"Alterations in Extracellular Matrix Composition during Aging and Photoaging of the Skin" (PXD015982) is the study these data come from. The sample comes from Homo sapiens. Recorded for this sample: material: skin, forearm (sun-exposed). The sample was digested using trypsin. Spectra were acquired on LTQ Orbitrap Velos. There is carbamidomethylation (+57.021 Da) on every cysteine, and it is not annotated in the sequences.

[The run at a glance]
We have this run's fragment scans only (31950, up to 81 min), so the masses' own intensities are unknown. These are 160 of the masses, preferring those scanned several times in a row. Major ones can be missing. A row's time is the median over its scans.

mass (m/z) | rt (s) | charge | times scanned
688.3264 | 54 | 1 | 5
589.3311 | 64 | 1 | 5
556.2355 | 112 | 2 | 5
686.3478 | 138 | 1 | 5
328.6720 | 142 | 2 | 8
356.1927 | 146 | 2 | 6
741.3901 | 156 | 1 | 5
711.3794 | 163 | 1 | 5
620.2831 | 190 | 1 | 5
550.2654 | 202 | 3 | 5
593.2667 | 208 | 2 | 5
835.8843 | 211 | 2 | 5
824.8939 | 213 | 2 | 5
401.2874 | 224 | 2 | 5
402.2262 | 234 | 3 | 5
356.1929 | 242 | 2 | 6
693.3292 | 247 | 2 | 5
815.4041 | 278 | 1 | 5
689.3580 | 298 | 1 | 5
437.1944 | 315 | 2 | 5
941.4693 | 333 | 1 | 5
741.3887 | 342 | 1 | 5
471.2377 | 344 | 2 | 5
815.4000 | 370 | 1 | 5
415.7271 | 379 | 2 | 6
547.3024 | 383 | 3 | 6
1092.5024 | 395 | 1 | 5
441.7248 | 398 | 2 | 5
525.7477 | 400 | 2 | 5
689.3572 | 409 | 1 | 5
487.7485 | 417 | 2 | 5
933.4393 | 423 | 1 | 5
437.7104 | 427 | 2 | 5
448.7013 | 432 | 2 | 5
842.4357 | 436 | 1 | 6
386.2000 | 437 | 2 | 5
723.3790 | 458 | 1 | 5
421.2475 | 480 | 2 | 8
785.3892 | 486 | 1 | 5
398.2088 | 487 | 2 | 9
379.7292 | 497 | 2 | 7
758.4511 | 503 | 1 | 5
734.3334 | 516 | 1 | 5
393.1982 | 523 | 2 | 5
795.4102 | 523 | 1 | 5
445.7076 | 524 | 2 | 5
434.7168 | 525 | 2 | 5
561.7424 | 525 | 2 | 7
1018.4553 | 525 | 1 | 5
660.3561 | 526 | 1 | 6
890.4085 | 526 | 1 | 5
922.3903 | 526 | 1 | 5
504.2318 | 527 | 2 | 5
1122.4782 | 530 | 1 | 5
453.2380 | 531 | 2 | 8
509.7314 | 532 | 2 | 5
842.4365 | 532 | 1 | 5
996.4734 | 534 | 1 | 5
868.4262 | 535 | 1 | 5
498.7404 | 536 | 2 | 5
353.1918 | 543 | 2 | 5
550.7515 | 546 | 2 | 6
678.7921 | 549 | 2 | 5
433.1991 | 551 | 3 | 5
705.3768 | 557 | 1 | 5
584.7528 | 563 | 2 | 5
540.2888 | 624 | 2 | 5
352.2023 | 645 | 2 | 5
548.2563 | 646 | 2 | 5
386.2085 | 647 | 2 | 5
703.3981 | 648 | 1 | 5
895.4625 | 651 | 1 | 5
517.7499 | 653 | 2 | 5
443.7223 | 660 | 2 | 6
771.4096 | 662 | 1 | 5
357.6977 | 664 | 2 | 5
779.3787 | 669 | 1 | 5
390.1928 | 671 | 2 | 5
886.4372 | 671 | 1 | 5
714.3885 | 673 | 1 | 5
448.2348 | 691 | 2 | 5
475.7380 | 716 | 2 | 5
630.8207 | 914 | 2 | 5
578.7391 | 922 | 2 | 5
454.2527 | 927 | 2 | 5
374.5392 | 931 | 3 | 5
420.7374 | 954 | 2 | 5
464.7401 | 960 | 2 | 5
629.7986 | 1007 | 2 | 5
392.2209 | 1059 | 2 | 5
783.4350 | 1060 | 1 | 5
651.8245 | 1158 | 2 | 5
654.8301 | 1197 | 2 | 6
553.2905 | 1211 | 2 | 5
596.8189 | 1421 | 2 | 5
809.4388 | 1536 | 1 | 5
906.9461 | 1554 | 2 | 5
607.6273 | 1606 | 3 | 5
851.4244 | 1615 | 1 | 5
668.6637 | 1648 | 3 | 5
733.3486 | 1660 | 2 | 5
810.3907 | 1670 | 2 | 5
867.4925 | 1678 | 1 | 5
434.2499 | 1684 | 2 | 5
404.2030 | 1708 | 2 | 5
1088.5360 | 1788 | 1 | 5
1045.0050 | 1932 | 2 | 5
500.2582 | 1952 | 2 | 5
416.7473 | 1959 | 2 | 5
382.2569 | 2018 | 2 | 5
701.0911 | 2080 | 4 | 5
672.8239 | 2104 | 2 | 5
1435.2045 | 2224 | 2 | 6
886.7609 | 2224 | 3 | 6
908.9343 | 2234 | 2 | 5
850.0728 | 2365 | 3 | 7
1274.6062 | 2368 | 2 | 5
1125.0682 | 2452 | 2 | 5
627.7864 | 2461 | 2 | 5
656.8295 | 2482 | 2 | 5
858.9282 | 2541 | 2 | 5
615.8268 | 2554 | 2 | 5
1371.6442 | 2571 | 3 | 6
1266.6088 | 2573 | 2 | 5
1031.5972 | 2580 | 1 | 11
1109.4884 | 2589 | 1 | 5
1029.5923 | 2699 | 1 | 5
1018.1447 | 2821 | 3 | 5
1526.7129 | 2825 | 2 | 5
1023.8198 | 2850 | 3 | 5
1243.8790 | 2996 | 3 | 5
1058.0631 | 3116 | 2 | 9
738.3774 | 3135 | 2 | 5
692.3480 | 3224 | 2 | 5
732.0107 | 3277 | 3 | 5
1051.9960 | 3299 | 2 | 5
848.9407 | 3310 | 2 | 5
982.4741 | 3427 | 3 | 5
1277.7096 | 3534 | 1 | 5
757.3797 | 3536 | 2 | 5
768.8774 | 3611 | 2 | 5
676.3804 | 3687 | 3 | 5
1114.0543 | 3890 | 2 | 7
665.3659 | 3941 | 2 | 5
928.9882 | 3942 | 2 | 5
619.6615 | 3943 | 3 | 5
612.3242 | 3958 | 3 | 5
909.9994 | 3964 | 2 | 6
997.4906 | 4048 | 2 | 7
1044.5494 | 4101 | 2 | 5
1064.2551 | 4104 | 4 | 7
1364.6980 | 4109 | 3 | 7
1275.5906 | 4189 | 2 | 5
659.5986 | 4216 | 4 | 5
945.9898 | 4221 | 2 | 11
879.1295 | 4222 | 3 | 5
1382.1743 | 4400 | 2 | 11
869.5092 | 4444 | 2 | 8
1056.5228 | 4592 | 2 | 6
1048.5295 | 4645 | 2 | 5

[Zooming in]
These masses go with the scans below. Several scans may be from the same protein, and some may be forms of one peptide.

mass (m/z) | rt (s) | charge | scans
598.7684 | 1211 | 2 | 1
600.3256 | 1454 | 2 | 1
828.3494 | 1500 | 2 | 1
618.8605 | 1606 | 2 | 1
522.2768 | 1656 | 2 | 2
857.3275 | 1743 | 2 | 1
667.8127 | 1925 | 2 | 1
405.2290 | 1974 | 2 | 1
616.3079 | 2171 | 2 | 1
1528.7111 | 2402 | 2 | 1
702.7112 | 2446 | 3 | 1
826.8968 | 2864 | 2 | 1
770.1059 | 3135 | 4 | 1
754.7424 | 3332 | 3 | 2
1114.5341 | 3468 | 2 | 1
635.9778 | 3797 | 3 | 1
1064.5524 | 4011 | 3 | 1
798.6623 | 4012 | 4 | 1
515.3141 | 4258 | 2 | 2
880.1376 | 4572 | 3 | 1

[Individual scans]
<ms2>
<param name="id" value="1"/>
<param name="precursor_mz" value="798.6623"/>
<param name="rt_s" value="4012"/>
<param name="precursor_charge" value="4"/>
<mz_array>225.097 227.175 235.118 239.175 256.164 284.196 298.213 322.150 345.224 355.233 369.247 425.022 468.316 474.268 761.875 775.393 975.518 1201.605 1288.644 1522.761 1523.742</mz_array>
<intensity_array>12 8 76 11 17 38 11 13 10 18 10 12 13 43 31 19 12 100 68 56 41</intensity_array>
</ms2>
ID: VALALLEAQAATGTIMDPHSPESLSVDEAVR
Certainty: high, 90%
Assignments: 225.10 internal-HS, 227.18 internal-LL, 235.12 internal-PH, 256.16 internal-ALA, 284.20 b3, 298.21 internal-LAL, 322.15 internal-PHS, 345.22 y3, 355.23 b4, 369.25 internal-ALAL, 468.32 b5, 474.27 y4, 761.88 y14++, 775.39 y7, 975.52 y9, 1201.61 y11, 1288.64 y12, 1522.76 y14

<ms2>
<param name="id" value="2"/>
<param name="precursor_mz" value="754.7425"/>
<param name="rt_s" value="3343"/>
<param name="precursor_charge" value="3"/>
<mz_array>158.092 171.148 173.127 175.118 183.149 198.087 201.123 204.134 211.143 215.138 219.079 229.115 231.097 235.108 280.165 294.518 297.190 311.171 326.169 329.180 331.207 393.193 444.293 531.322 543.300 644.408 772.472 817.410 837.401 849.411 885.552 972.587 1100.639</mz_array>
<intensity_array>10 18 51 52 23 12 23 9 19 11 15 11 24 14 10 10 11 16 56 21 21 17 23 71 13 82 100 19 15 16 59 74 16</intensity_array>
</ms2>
ID: VVKPLDYEAM(ox)QSLQLSIGVR
Certainty: high, 90%
Assignments: 158.09 y1-NH3, 171.15 a2, 173.13 internal-SL-CO, 175.12 y1, 183.15 internal-PL-CO, 201.12 internal-SL, 204.13 b4-NH3++, 211.14 internal-PL, 219.08 internal-AM(ox), 311.17 internal-QSL-H2O, 326.17 internal-PLD, 329.18 internal-QSL, 331.21 y3, 444.29 y4, 531.32 y5, 644.41 y6, 772.47 y7, 885.55 y8, 972.59 y9, 1100.64 y10

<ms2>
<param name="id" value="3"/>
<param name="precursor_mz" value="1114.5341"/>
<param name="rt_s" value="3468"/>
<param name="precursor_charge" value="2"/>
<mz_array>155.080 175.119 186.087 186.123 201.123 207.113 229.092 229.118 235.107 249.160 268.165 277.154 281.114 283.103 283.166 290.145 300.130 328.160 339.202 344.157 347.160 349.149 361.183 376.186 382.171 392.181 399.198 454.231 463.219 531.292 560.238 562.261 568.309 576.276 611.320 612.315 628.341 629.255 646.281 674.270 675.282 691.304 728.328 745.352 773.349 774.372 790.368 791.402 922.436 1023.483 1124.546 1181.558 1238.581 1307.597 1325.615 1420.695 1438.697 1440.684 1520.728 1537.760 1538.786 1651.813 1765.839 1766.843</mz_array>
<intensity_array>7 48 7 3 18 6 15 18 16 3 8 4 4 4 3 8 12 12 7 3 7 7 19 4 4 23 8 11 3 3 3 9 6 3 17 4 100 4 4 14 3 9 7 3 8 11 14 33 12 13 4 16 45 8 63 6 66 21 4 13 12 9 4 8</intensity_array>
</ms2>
ID: DLYANNVLSGGTTMYPGIADR
Certainty: very high, 99%
Assignments: 155.08 internal-PG, 175.12 y1, 186.09 internal-AN, 201.12 a2, 207.11 internal-YA-CO, 229.09 internal-NN, 229.12 b2, 235.11 internal-YA, 249.16 internal-LY-CO, 268.17 internal-PGI, 277.15 internal-LY, 290.15 y2, 300.13 internal-ANN, 328.16 internal-NNV, 339.20 internal-PGIA, 344.16 y3-NH3, 349.15 internal-YAN, 361.18 y3, 392.18 b3, 399.20 internal-ANNV, 454.23 internal-PGIAD, 463.22 b4, 531.29 y5, 560.24 b5-NH3, 611.32 y6-NH3, 628.34 y6, 674.27 b6-NH3, 691.30 b6, 773.35 b7-NH3, 774.37 y7-NH3, 790.37 b7, 791.40 y7, 922.44 y8, 1023.48 y9, 1124.55 y10, 1181.56 y11, 1238.58 y12, 1307.60 y13-H2O, 1325.62 y13, 1420.70 y14-H2O, 1438.70 y14, 1520.73 y15-NH3, 1537.76 y15, 1651.81 y16, 1765.84 y17

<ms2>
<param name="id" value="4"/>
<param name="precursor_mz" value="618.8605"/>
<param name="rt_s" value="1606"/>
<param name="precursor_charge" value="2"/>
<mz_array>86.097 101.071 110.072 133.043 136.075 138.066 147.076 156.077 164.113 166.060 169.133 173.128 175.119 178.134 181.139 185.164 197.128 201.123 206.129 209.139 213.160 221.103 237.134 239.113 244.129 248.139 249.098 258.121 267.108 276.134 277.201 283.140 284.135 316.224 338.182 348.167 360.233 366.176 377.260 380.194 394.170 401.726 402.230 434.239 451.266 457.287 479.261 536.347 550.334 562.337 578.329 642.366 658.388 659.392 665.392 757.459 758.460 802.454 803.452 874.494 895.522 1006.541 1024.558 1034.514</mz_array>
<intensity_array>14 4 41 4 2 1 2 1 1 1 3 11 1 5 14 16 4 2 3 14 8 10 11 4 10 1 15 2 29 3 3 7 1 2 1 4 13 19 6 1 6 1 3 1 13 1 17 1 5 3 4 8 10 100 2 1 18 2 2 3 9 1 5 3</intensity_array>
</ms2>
ID: LVEHVPGQPVR(+6)
Certainty: very high, 99%
Assignments: 86.10 imm L/I, 101.07 imm Q, 110.07 imm H, 164.11 y1-NH3, 169.13 internal-VP-CO, 181.14 y1, 185.16 a2, 197.13 internal-VP, 209.14 internal-HV-CO, 213.16 b2, 237.13 internal-HV, 239.11 internal-EH-CO, 249.10 internal-EH-H2O, 267.11 internal-EH, 283.14 internal-PGQ, 348.17 internal-VEH-H2O, 360.23 y3-NH3, 366.18 internal-VEH, 377.26 y3, 380.19 internal-PGQP, 451.27 a4, 479.26 b4, 550.33 a5, 562.34 y5, 578.33 b5, 642.37 y6-NH3, 659.39 y6, 758.46 y7, 895.52 y8, 1024.56 y9

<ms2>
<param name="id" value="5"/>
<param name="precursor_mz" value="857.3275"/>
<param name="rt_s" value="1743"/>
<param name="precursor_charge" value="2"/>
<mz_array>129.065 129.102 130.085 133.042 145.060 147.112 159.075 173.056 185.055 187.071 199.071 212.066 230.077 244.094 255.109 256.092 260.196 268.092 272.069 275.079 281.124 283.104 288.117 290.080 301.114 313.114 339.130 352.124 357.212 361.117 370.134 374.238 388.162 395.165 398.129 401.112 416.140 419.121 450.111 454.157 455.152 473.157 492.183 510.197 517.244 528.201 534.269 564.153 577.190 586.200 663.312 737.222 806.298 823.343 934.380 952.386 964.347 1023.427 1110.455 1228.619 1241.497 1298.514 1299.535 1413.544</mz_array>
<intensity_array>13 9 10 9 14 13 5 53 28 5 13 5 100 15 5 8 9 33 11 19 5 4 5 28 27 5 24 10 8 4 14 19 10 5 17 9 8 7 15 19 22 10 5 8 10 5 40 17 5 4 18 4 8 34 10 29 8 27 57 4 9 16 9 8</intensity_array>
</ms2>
ID: DGGADGMSAECECNIK
Certainty: very high, 99%
Assignments: 129.07 internal-GA, 129.10 y1-H2O, 130.09 y1-NH3, 133.04 imm C(cam), 145.06 a2, 147.11 y1, 159.08 internal-SA, 173.06 b2, 187.07 internal-AD, 212.07 b3-H2O, 230.08 b3, 244.09 internal-GAD, 260.20 y2, 272.07 internal-EC-H2O, 275.08 internal-CN, 283.10 b4-H2O, 288.12 internal-SAE, 290.08 internal-EC, 301.11 b4, 357.21 y3-NH3, 361.12 internal-AEC, 374.24 y3, 388.16 internal-CNI, 398.13 b5-H2O, 401.11 internal-ECE-H2O, 416.14 b5, 419.12 internal-ECE, 450.11 internal-CEC, 455.15 b6-H2O, 473.16 b6, 517.24 y4-NH3, 534.27 y4, 564.15 internal-CECN, 663.31 y5, 823.34 y6, 934.38 y7-H2O, 952.39 y7, 1023.43 y8, 1110.46 y9, 1241.50 y10, 1298.51 y11, 1413.54 y12

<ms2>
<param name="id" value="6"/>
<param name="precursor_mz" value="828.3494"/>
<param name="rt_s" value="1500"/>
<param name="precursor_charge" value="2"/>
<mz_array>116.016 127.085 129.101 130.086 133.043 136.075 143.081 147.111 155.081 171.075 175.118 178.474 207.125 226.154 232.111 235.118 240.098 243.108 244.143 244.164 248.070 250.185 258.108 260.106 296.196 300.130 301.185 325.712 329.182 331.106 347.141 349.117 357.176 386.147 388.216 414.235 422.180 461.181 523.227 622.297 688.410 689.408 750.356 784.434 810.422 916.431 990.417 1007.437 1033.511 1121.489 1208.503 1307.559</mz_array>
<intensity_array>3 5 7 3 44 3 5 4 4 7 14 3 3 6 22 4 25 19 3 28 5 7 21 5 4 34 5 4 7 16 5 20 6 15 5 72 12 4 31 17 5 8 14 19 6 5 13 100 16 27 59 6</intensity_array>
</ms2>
ID: TSCVSNPCQVTCSR
Certainty: very high, 99%
Assignments: 133.04 imm C(cam), 171.08 b2-H2O, 175.12 y1, 232.11 internal-CV-CO, 244.14 y2-H2O, 248.07 internal-SC, 260.11 internal-CV, 329.18 internal-QVT, 331.11 b3-H2O, 349.12 b3, 386.15 internal-PCQ, 422.18 y3, 461.18 internal-CVSN, 523.23 y4, 622.30 y5, 750.36 y6, 990.42 y8-NH3, 1007.44 y8, 1121.49 y9, 1208.50 y10, 1307.56 y11

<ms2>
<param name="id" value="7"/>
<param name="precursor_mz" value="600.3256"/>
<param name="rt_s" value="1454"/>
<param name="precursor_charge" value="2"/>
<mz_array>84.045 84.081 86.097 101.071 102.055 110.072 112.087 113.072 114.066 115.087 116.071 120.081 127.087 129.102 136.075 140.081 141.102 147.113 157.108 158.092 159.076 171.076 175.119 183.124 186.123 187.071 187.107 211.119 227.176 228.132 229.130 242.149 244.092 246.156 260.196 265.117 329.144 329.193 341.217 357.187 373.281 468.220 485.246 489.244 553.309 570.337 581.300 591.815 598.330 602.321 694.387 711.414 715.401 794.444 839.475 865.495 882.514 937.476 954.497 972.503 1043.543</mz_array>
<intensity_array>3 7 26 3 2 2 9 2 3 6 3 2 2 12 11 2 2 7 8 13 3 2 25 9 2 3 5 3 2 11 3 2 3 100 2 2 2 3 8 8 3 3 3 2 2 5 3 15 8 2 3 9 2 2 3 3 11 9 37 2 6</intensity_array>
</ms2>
ID: RAEQLLQDAR
Certainty: very high, 99%
Assignments: 84.05 imm E-H2O, 86.10 imm L/I, 101.07 imm Q, 102.06 imm E, 112.09 imm R-NH3, 157.11 y1-H2O, 158.09 y1-NH3, 159.08 internal-DA-CO, 175.12 y1, 187.07 internal-DA, 211.12 b2-NH3, 227.18 internal-LL, 229.13 y2-NH3, 242.15 internal-QL, 244.09 internal-QD, 246.16 y2, 329.14 internal-AEQ, 329.19 a3, 357.19 b3, 468.22 b4-NH3, 485.25 b4, 489.24 y4, 570.34 a5, 581.30 b5-NH3, 591.82 prec-NH3++, 598.33 b5, 602.32 y5, 694.39 b6-NH3, 711.41 b6, 715.40 y6, 839.48 b7, 937.48 b8-NH3, 954.50 b8, 972.50 y8, 1043.54 y9

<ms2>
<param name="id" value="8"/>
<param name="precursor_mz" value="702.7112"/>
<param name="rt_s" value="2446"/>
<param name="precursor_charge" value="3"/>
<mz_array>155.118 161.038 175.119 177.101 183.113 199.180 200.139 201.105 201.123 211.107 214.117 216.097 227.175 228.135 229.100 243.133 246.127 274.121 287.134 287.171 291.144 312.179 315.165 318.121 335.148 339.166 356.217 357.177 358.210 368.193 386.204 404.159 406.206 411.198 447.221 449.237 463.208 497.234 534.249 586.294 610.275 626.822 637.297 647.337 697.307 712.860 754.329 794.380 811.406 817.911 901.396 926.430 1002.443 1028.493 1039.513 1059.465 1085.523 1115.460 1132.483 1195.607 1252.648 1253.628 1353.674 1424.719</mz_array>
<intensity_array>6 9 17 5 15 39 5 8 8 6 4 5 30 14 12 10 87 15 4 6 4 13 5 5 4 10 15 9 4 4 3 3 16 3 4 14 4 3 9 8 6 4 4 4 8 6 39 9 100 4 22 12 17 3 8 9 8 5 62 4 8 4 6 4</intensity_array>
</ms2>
ID: LLEVQVATGGVIDPQHHHR
Certainty: very high, 99%
Assignments: 175.12 y1, 199.18 a2, 214.12 internal-GGV, 216.10 internal-TGG, 227.18 b2, 287.13 internal-ATGG, 312.18 y2, 315.17 internal-TGGV, 339.17 internal-EVQ-H2O, 356.22 b3, 357.18 internal-EVQ, 406.21 y6++, 449.24 y3, 586.29 y4, 626.82 y11++, 637.30 internal-PQHHH, 712.86 y13++, 794.38 y6-NH3, 811.41 y6, 817.91 y15-NH3++, 926.43 y7, 1039.51 y8, 1195.61 y10, 1353.67 y12, 1424.72 y13

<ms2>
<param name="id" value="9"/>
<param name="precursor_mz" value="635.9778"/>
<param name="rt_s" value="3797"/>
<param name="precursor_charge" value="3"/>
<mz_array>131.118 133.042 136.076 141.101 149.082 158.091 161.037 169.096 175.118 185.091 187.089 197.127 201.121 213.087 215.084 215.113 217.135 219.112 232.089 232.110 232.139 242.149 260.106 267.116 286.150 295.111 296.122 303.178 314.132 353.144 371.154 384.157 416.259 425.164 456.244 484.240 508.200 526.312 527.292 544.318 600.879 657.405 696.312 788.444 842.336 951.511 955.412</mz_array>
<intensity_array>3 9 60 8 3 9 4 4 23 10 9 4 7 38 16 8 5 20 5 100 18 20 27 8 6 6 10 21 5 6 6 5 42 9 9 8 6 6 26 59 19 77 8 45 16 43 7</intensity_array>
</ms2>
ID: CVPDPDTGLYMLQLAGR
Certainty: very high, 99%
Assignments: 133.04 a1, 136.08 imm Y, 158.09 y1-NH3, 175.12 y1, 185.09 internal-PD-CO, 197.13 internal-VP, 213.09 internal-PD, 215.11 y2-NH3, 232.11 a2, 232.14 y2, 242.15 internal-LQ, 260.11 b2, 267.12 internal-YM-CO, 286.15 y3-NH3, 295.11 internal-YM, 296.12 internal-PDT-H2O, 303.18 y3, 314.13 internal-PDT, 371.15 internal-PDTG, 416.26 y4, 425.16 internal-PDPD, 484.24 internal-PDTGL, 527.29 y5-NH3, 544.32 y5, 657.41 y6, 788.44 y7, 842.34 b8, 951.51 y8, 955.41 b9

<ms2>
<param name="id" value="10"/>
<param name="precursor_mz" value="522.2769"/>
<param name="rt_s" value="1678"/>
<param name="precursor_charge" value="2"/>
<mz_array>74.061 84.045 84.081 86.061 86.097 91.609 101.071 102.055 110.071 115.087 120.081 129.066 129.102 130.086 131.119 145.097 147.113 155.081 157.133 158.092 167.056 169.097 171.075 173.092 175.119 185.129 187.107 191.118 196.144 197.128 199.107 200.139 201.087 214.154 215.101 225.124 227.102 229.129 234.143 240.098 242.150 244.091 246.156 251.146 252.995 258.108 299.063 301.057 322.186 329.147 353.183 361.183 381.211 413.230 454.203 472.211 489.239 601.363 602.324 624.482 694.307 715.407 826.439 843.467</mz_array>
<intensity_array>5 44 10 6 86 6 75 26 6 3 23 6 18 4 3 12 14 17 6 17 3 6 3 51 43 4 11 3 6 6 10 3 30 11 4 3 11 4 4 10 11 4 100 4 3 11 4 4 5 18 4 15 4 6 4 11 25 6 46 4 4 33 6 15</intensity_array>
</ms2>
Relative to scan 7, the neutral mass is about 156.10 Da lighter. Shared peaks include scan 7's y1, y2, y4, y5 and y6. Moved by the same mass: that scan's b3 to 201.09 (b2 here), b4 to 329.15 (b3 here).
ID: AEQLLQDAR
Certainty: very high, 99%
Assignments: 84.05 imm E-H2O, 86.10 imm L/I, 101.07 imm Q, 102.06 imm E, 158.09 y1-NH3, 173.09 a2, 175.12 y1, 201.09 b2, 214.15 internal-QL-CO, 229.13 y2-NH3, 240.10 internal-EQ-H2O, 242.15 internal-QL, 244.09 internal-QD, 246.16 y2, 258.11 internal-EQ, 329.15 b3, 361.18 y3, 413.23 y7-H2O++, 472.21 y4-NH3, 489.24 y4, 602.32 y5, 715.41 y6, 826.44 y7-NH3, 843.47 y7

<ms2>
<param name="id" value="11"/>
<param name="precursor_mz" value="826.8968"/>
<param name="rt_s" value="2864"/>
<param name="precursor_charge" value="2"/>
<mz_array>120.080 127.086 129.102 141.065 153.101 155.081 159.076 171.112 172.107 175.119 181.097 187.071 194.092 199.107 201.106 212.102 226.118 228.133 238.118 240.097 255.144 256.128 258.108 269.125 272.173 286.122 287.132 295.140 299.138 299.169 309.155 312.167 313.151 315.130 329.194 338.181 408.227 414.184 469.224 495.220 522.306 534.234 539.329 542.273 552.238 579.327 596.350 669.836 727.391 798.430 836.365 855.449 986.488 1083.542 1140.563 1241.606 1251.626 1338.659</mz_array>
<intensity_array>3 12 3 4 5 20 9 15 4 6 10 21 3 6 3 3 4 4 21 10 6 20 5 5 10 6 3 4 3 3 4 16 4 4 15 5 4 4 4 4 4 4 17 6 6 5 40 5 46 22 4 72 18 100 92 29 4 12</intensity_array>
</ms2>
ID: GEAGPTGPMGAMGPLGPR
Certainty: very high, 99%
Assignments: 127.09 internal-GP-CO, 155.08 internal-GP, 159.08 a2, 171.11 internal-LG, 175.12 y1, 181.10 internal-PT-H2O, 187.07 b2, 199.11 internal-PT, 226.12 internal-AGP, 238.12 internal-GPT-H2O, 240.10 b3-H2O, 255.14 y2-NH3, 256.13 internal-GPT, 258.11 b3, 272.17 y2, 286.12 internal-GPM, 287.13 a4, 312.17 y3-NH3, 313.15 internal-GPTG, 315.13 b4, 329.19 y3, 495.22 b6-H2O, 522.31 y5-NH3, 539.33 y5, 542.27 y11++, 552.24 b7-H2O, 579.33 y6-NH3, 596.35 y6, 669.84 y14++, 727.39 y7, 798.43 y8, 855.45 y9, 986.49 y10, 1083.54 y11, 1140.56 y12, 1241.61 y13, 1338.66 y14

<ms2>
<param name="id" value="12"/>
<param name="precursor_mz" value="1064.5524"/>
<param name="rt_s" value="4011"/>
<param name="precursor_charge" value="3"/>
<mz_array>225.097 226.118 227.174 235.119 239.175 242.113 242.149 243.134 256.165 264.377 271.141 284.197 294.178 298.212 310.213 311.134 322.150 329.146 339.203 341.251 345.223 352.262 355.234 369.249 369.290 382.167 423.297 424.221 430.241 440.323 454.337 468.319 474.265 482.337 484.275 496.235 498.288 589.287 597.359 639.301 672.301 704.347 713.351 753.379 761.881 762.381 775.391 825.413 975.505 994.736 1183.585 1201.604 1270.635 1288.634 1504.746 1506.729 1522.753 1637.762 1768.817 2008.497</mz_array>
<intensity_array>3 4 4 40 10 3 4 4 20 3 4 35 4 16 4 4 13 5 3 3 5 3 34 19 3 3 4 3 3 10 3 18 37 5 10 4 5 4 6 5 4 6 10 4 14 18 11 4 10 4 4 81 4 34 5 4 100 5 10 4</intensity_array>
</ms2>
The same neutral mass as scan 1, at another charge and at about the same time. Shared peaks include that scan's y3, y4, y7, y9, y11, y12, y14 and y14++.
ID: VALALLEAQAATGTIMDPHSPESLSVDEAVR
Certainty: high, 90%
Assignments: 225.10 internal-HS, 227.17 internal-LL, 235.12 internal-PH, 243.13 internal-LE, 256.17 internal-ALA, 271.14 internal-AQA, 284.20 b3, 298.21 internal-LAL, 311.13 internal-EAQ-H2O, 322.15 internal-PHS, 329.15 internal-EAQ, 345.22 y3, 355.23 b4, 369.25 internal-ALAL, 440.32 a5, 468.32 b5, 474.27 y4, 589.29 y5, 704.35 y13-H2O++, 713.35 y13++, 761.88 y14++, 762.38 y14++ 13C, 775.39 y7, 975.51 y9, 1183.59 y11-H2O, 1201.60 y11, 1270.64 y12-H2O, 1288.63 y12, 1504.75 y14-H2O, 1522.75 y14, 1637.76 y15, 1768.82 y16

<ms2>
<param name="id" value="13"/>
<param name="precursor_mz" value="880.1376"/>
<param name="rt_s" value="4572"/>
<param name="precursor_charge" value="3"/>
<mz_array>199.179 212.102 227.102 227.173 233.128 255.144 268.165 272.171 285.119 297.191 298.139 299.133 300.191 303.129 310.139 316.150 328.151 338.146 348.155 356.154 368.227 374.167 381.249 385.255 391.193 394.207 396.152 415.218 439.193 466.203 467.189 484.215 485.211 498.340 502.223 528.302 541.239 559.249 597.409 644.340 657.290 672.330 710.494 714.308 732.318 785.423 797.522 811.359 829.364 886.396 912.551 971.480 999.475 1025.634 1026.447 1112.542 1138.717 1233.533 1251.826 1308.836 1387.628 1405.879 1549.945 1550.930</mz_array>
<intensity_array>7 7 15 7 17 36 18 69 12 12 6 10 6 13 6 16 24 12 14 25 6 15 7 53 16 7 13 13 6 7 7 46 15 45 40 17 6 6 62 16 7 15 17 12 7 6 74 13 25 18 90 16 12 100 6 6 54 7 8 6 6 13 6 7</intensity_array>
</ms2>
ID: TGGSAQPETPYSGPGLLIDSLVLLPR
Certainty: very high, 99%
Assignments: 199.18 internal-LL-CO, 212.10 internal-GPG, 227.10 internal-PE, 227.17 internal-LL, 255.14 y2-NH3, 268.17 internal-PGL, 272.17 y2, 285.12 b4-H2O, 298.14 internal-IDS-H2O, 299.13 internal-SGPG, 300.19 internal-SLV, 303.13 b4, 310.14 internal-PET-H2O, 316.15 internal-IDS, 328.15 internal-PET, 348.16 internal-PYS, 356.15 b5-H2O, 368.23 y3-NH3, 374.17 b5, 381.25 internal-PGLL, 385.26 y3, 415.22 internal-DSLV, 484.22 b6-H2O, 498.34 y4, 502.22 b6, 559.25 internal-PYSGPG, 597.41 y5, 710.49 y6, 797.52 y7, 811.36 b9-H2O, 829.36 b9, 912.55 y8, 1025.63 y9, 1138.72 y10, 1233.53 b13, 1308.84 y12, 1405.88 y13, 1549.95 y15

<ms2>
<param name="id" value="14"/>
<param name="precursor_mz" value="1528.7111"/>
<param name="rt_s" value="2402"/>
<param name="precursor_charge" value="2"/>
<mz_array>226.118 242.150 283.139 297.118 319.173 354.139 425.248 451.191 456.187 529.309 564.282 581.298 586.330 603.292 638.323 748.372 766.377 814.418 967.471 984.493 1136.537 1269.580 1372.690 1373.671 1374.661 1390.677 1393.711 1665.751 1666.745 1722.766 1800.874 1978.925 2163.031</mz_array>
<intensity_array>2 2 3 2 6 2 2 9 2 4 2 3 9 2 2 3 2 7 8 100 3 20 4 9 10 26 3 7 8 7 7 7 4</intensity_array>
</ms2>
ID: GPQGLQGQQGGAGPTGPP(ox)GEP(ox)GDP(ox)GPMGPIGSR
Certainty: very low, 35%
Alternative assignments: none of these [moderate, 65%]
Assignments: 226.12 internal-PQ, 242.15 internal-LQ, 283.14 b3, 319.17 y3, 456.19 internal-P(ox)GPMG, 529.31 y5, 564.28 b6-NH3, 581.30 b6, 586.33 y6, 638.32 b7, 748.37 b8-H2O, 766.38 b8, 814.42 y8, 967.47 y10-NH3, 984.49 y10, 1136.54 b13, 1269.58 y13, 1373.67 b16-H2O, 1374.66 b16-NH3, 1665.75 y17, 1666.75 y17 13C, 1722.77 y18

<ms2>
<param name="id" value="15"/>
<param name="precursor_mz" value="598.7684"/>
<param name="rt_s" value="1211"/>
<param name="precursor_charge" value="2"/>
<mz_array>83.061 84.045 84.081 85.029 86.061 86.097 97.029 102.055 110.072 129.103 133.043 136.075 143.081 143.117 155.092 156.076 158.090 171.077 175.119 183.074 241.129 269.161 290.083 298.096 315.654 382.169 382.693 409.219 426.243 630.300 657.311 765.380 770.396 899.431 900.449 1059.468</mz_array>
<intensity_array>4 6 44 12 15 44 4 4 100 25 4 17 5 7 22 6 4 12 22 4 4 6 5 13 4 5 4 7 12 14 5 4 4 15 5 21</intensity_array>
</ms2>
ID: HCELACPPGR
Certainty: very high, 99%
Assignments: 84.05 imm E-H2O, 86.10 imm L/I, 102.06 imm E, 110.07 imm H, 133.04 imm C(cam), 158.09 y1-NH3, 175.12 y1, 298.10 b2, 409.22 y4-NH3, 426.24 y4, 657.31 y6, 770.40 y7, 899.43 y8, 1059.47 y9

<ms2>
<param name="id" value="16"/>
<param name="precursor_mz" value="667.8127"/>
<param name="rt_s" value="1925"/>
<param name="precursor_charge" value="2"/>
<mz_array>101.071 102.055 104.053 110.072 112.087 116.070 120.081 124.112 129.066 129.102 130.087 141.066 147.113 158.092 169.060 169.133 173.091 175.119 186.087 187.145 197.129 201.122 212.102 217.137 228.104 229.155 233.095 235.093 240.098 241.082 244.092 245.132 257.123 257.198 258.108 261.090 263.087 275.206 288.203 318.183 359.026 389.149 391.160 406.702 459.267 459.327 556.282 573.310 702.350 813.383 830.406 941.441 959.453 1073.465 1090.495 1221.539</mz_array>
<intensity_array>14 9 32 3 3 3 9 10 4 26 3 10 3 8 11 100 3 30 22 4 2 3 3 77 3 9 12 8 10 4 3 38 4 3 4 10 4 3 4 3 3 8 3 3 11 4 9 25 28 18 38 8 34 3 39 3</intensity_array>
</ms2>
ID: LMMEQENGNLR
Certainty: very high, 99%
Assignments: 101.07 imm Q, 102.06 imm E, 104.05 imm M, 112.09 imm R-NH3, 158.09 y1-NH3, 175.12 y1, 217.14 a2, 233.10 internal-ME-CO, 235.09 internal-MM-CO, 240.10 internal-EQ-H2O, 244.09 internal-EN, 245.13 b2, 258.11 internal-EQ, 261.09 internal-ME, 263.09 internal-MM, 288.20 y2, 389.15 internal-MEQ, 406.70 y7-H2O++, 459.27 y4, 556.28 y5-NH3, 573.31 y5, 702.35 y6, 813.38 y7-NH3, 830.41 y7, 941.44 y8-H2O, 959.45 y8, 1073.47 y9-NH3, 1090.50 y9, 1221.54 y10

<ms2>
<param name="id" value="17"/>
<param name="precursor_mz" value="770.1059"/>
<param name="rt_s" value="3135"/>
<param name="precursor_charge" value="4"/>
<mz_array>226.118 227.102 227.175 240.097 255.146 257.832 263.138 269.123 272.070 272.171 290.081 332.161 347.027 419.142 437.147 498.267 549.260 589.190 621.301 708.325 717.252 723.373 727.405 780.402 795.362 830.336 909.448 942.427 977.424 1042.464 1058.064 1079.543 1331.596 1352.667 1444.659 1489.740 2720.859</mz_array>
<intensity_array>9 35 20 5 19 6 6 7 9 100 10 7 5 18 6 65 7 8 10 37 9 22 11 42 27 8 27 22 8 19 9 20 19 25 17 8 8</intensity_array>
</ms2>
ID: SAAGFEPVPECSDGAIHSWAVEGPQPEPR
Certainty: high, 90%
Assignments: 226.12 internal-PQ, 227.10 internal-EP, 255.15 y2-NH3, 269.12 b4-H2O, 272.07 internal-EC-H2O, 272.17 y2, 290.08 internal-EC, 498.27 y4, 589.19 internal-PECSD, 723.37 y6, 780.40 y7, 909.45 y8, 1079.54 y10, 1352.67 y12, 1489.74 y13

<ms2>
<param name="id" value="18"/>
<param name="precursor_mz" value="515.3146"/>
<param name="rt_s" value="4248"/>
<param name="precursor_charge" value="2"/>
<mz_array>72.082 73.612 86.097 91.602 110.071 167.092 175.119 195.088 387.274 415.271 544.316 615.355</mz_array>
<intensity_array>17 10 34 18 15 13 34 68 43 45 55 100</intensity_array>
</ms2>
ID: KKTGVMLPR
Certainty: low, 60%
Alternative assignments: none of these [low, 40%]
Assignments: 72.08 imm V, 86.10 imm L/I, 175.12 y1, 387.27 a4, 415.27 b4, 615.36 y5

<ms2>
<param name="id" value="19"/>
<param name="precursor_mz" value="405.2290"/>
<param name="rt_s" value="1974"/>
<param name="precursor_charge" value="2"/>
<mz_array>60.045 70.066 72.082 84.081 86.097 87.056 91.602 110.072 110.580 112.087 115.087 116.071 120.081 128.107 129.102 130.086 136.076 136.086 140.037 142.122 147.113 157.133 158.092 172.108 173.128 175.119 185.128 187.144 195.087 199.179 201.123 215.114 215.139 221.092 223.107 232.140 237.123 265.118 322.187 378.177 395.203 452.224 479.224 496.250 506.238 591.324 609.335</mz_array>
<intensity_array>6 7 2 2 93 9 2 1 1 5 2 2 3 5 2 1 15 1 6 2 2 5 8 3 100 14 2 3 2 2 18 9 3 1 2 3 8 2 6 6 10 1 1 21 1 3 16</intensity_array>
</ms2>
ID: SLLTYGR
Certainty: high, 85%
Alternative assignments: none of these [very low, 15%]
Assignments: 60.05 a1, 86.10 imm L/I, 112.09 imm R-NH3, 136.08 imm Y, 158.09 y1-NH3, 173.13 a2, 175.12 y1, 187.14 internal-LT-CO, 201.12 b2, 215.11 y2-NH3, 215.14 internal-LT, 221.09 internal-YG, 232.14 y2, 237.12 internal-TY-CO, 265.12 internal-TY, 378.18 y3-NH3, 395.20 y3, 479.22 y4-NH3, 496.25 y4, 591.32 y5-H2O, 609.34 y5

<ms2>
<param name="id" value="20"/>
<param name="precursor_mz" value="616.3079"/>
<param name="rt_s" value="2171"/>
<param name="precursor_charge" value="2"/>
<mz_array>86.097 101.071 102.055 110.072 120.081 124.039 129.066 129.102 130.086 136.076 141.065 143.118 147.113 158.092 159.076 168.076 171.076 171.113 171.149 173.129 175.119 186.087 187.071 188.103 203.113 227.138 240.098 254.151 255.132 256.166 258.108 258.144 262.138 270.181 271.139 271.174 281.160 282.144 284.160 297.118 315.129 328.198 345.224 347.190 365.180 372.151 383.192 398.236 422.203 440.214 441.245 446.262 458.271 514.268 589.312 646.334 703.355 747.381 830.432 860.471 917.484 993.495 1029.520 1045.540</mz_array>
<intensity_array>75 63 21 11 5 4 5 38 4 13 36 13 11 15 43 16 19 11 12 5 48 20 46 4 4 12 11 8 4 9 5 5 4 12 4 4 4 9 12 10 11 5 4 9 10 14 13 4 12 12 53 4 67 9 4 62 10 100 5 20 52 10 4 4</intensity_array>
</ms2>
ID: GEQGLTGMP(ox)GIR
Certainty: high, 90%
Alternative assignments: GEQGLTGM(ox)PGIR [very low, 10%]
Localization is not certain.
Assignments for the leading candidate: 86.10 imm L/I, 101.07 imm Q, 102.06 imm E, 143.12 internal-GL-CO, 158.09 y1-NH3, 159.08 a2, 171.08 internal-P(ox)G, 171.11 internal-GL, 175.12 y1, 186.09 internal-QG, 187.07 b2, 240.10 internal-EQ-H2O, 258.11 internal-EQ, 271.17 y2-NH3, 284.16 internal-P(ox)GI, 297.12 b3-H2O, 315.13 b3, 328.20 y3-NH3, 345.22 y3, 372.15 b4, 441.25 y4-NH3, 458.27 y4, 514.27 y10-H2O++, 589.31 y5, 646.33 y6, 747.38 y7, 860.47 y8, 917.48 y9, 1045.54 y10

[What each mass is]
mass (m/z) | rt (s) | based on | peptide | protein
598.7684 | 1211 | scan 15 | HCELACPPGR | MEGF6
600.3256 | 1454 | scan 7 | RAEQLLQDAR | LAMB2
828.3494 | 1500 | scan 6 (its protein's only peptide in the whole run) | TSCVSNPCQVTCSR | KRTAP11-1 (or a close relative) (rests on one peptide)
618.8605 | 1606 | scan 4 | LVEHVPGQPVR(+6) | LAMA2
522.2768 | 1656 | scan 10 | AEQLLQDAR | LAMB2
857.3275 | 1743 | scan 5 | DGGADGMSAECECNIK | DSG1
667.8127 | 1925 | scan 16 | LMMEQENGNLR | COL17A1
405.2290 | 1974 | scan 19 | SLLTYGR | UQCRC1
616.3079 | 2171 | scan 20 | GEQGLTGMP(ox)GIR (site uncertain) | COL17A1
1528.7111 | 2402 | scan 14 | GPQGLQGQQGGAGPTGPP(ox)GEP(ox)GDP(ox)GPMGPIGSR (only a guess) | COL5A2, if the peptide is right
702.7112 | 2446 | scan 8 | LLEVQVATGGVIDPQHHHR | EPPK1
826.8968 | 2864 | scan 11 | GEAGPTGPMGAMGPLGPR | COL5A2
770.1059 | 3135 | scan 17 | SAAGFEPVPECSDGAIHSWAVEGPQPEPR | DSG1
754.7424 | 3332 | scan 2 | VVKPLDYEAM(ox)QSLQLSIGVR | DSG1
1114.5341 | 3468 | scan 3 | DLYANNVLSGGTTMYPGIADR | ACTG2 (or a close relative)
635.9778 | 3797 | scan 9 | CVPDPDTGLYMLQLAGR | EPPK1
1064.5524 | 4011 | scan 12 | VALALLEAQAATGTIMDPHSPESLSVDEAVR | EPPK1
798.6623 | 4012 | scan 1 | VALALLEAQAATGTIMDPHSPESLSVDEAVR | EPPK1
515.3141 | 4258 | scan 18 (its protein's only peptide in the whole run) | KKTGVMLPR (uncertain) | ASXL1, if the peptide is right (rests on one peptide)
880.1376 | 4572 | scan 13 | TGGSAQPETPYSGPGLLIDSLVLLPR | LAMB2

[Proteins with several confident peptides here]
- Scans 1, 8, 9 and 12: 3 peptides of Epiplakin (EPPK1, P58107). These scans cover residues 959-989, 2006-2024 and 2404-2420 of its 5088 residues.
- Scans 2, 5 and 17: 3 peptides of Desmoglein-1 (DSG1, Q02413). These scans cover residues 243-258, 333-352 and 579-607 of its 1049 residues.
- Scans 7, 10 and 13: 3 peptides of Laminin subunit beta-2 (LAMB2, P55268). These scans cover residues 698-723 and 1582-1591 of its 1798 residues.
- Scans 16 and 20: 2 peptides of Collagen alpha-1(XVII) chain (COL17A1, Q9UMD9). These scans cover residues 556-566 and 755-766 of its 1497 residues.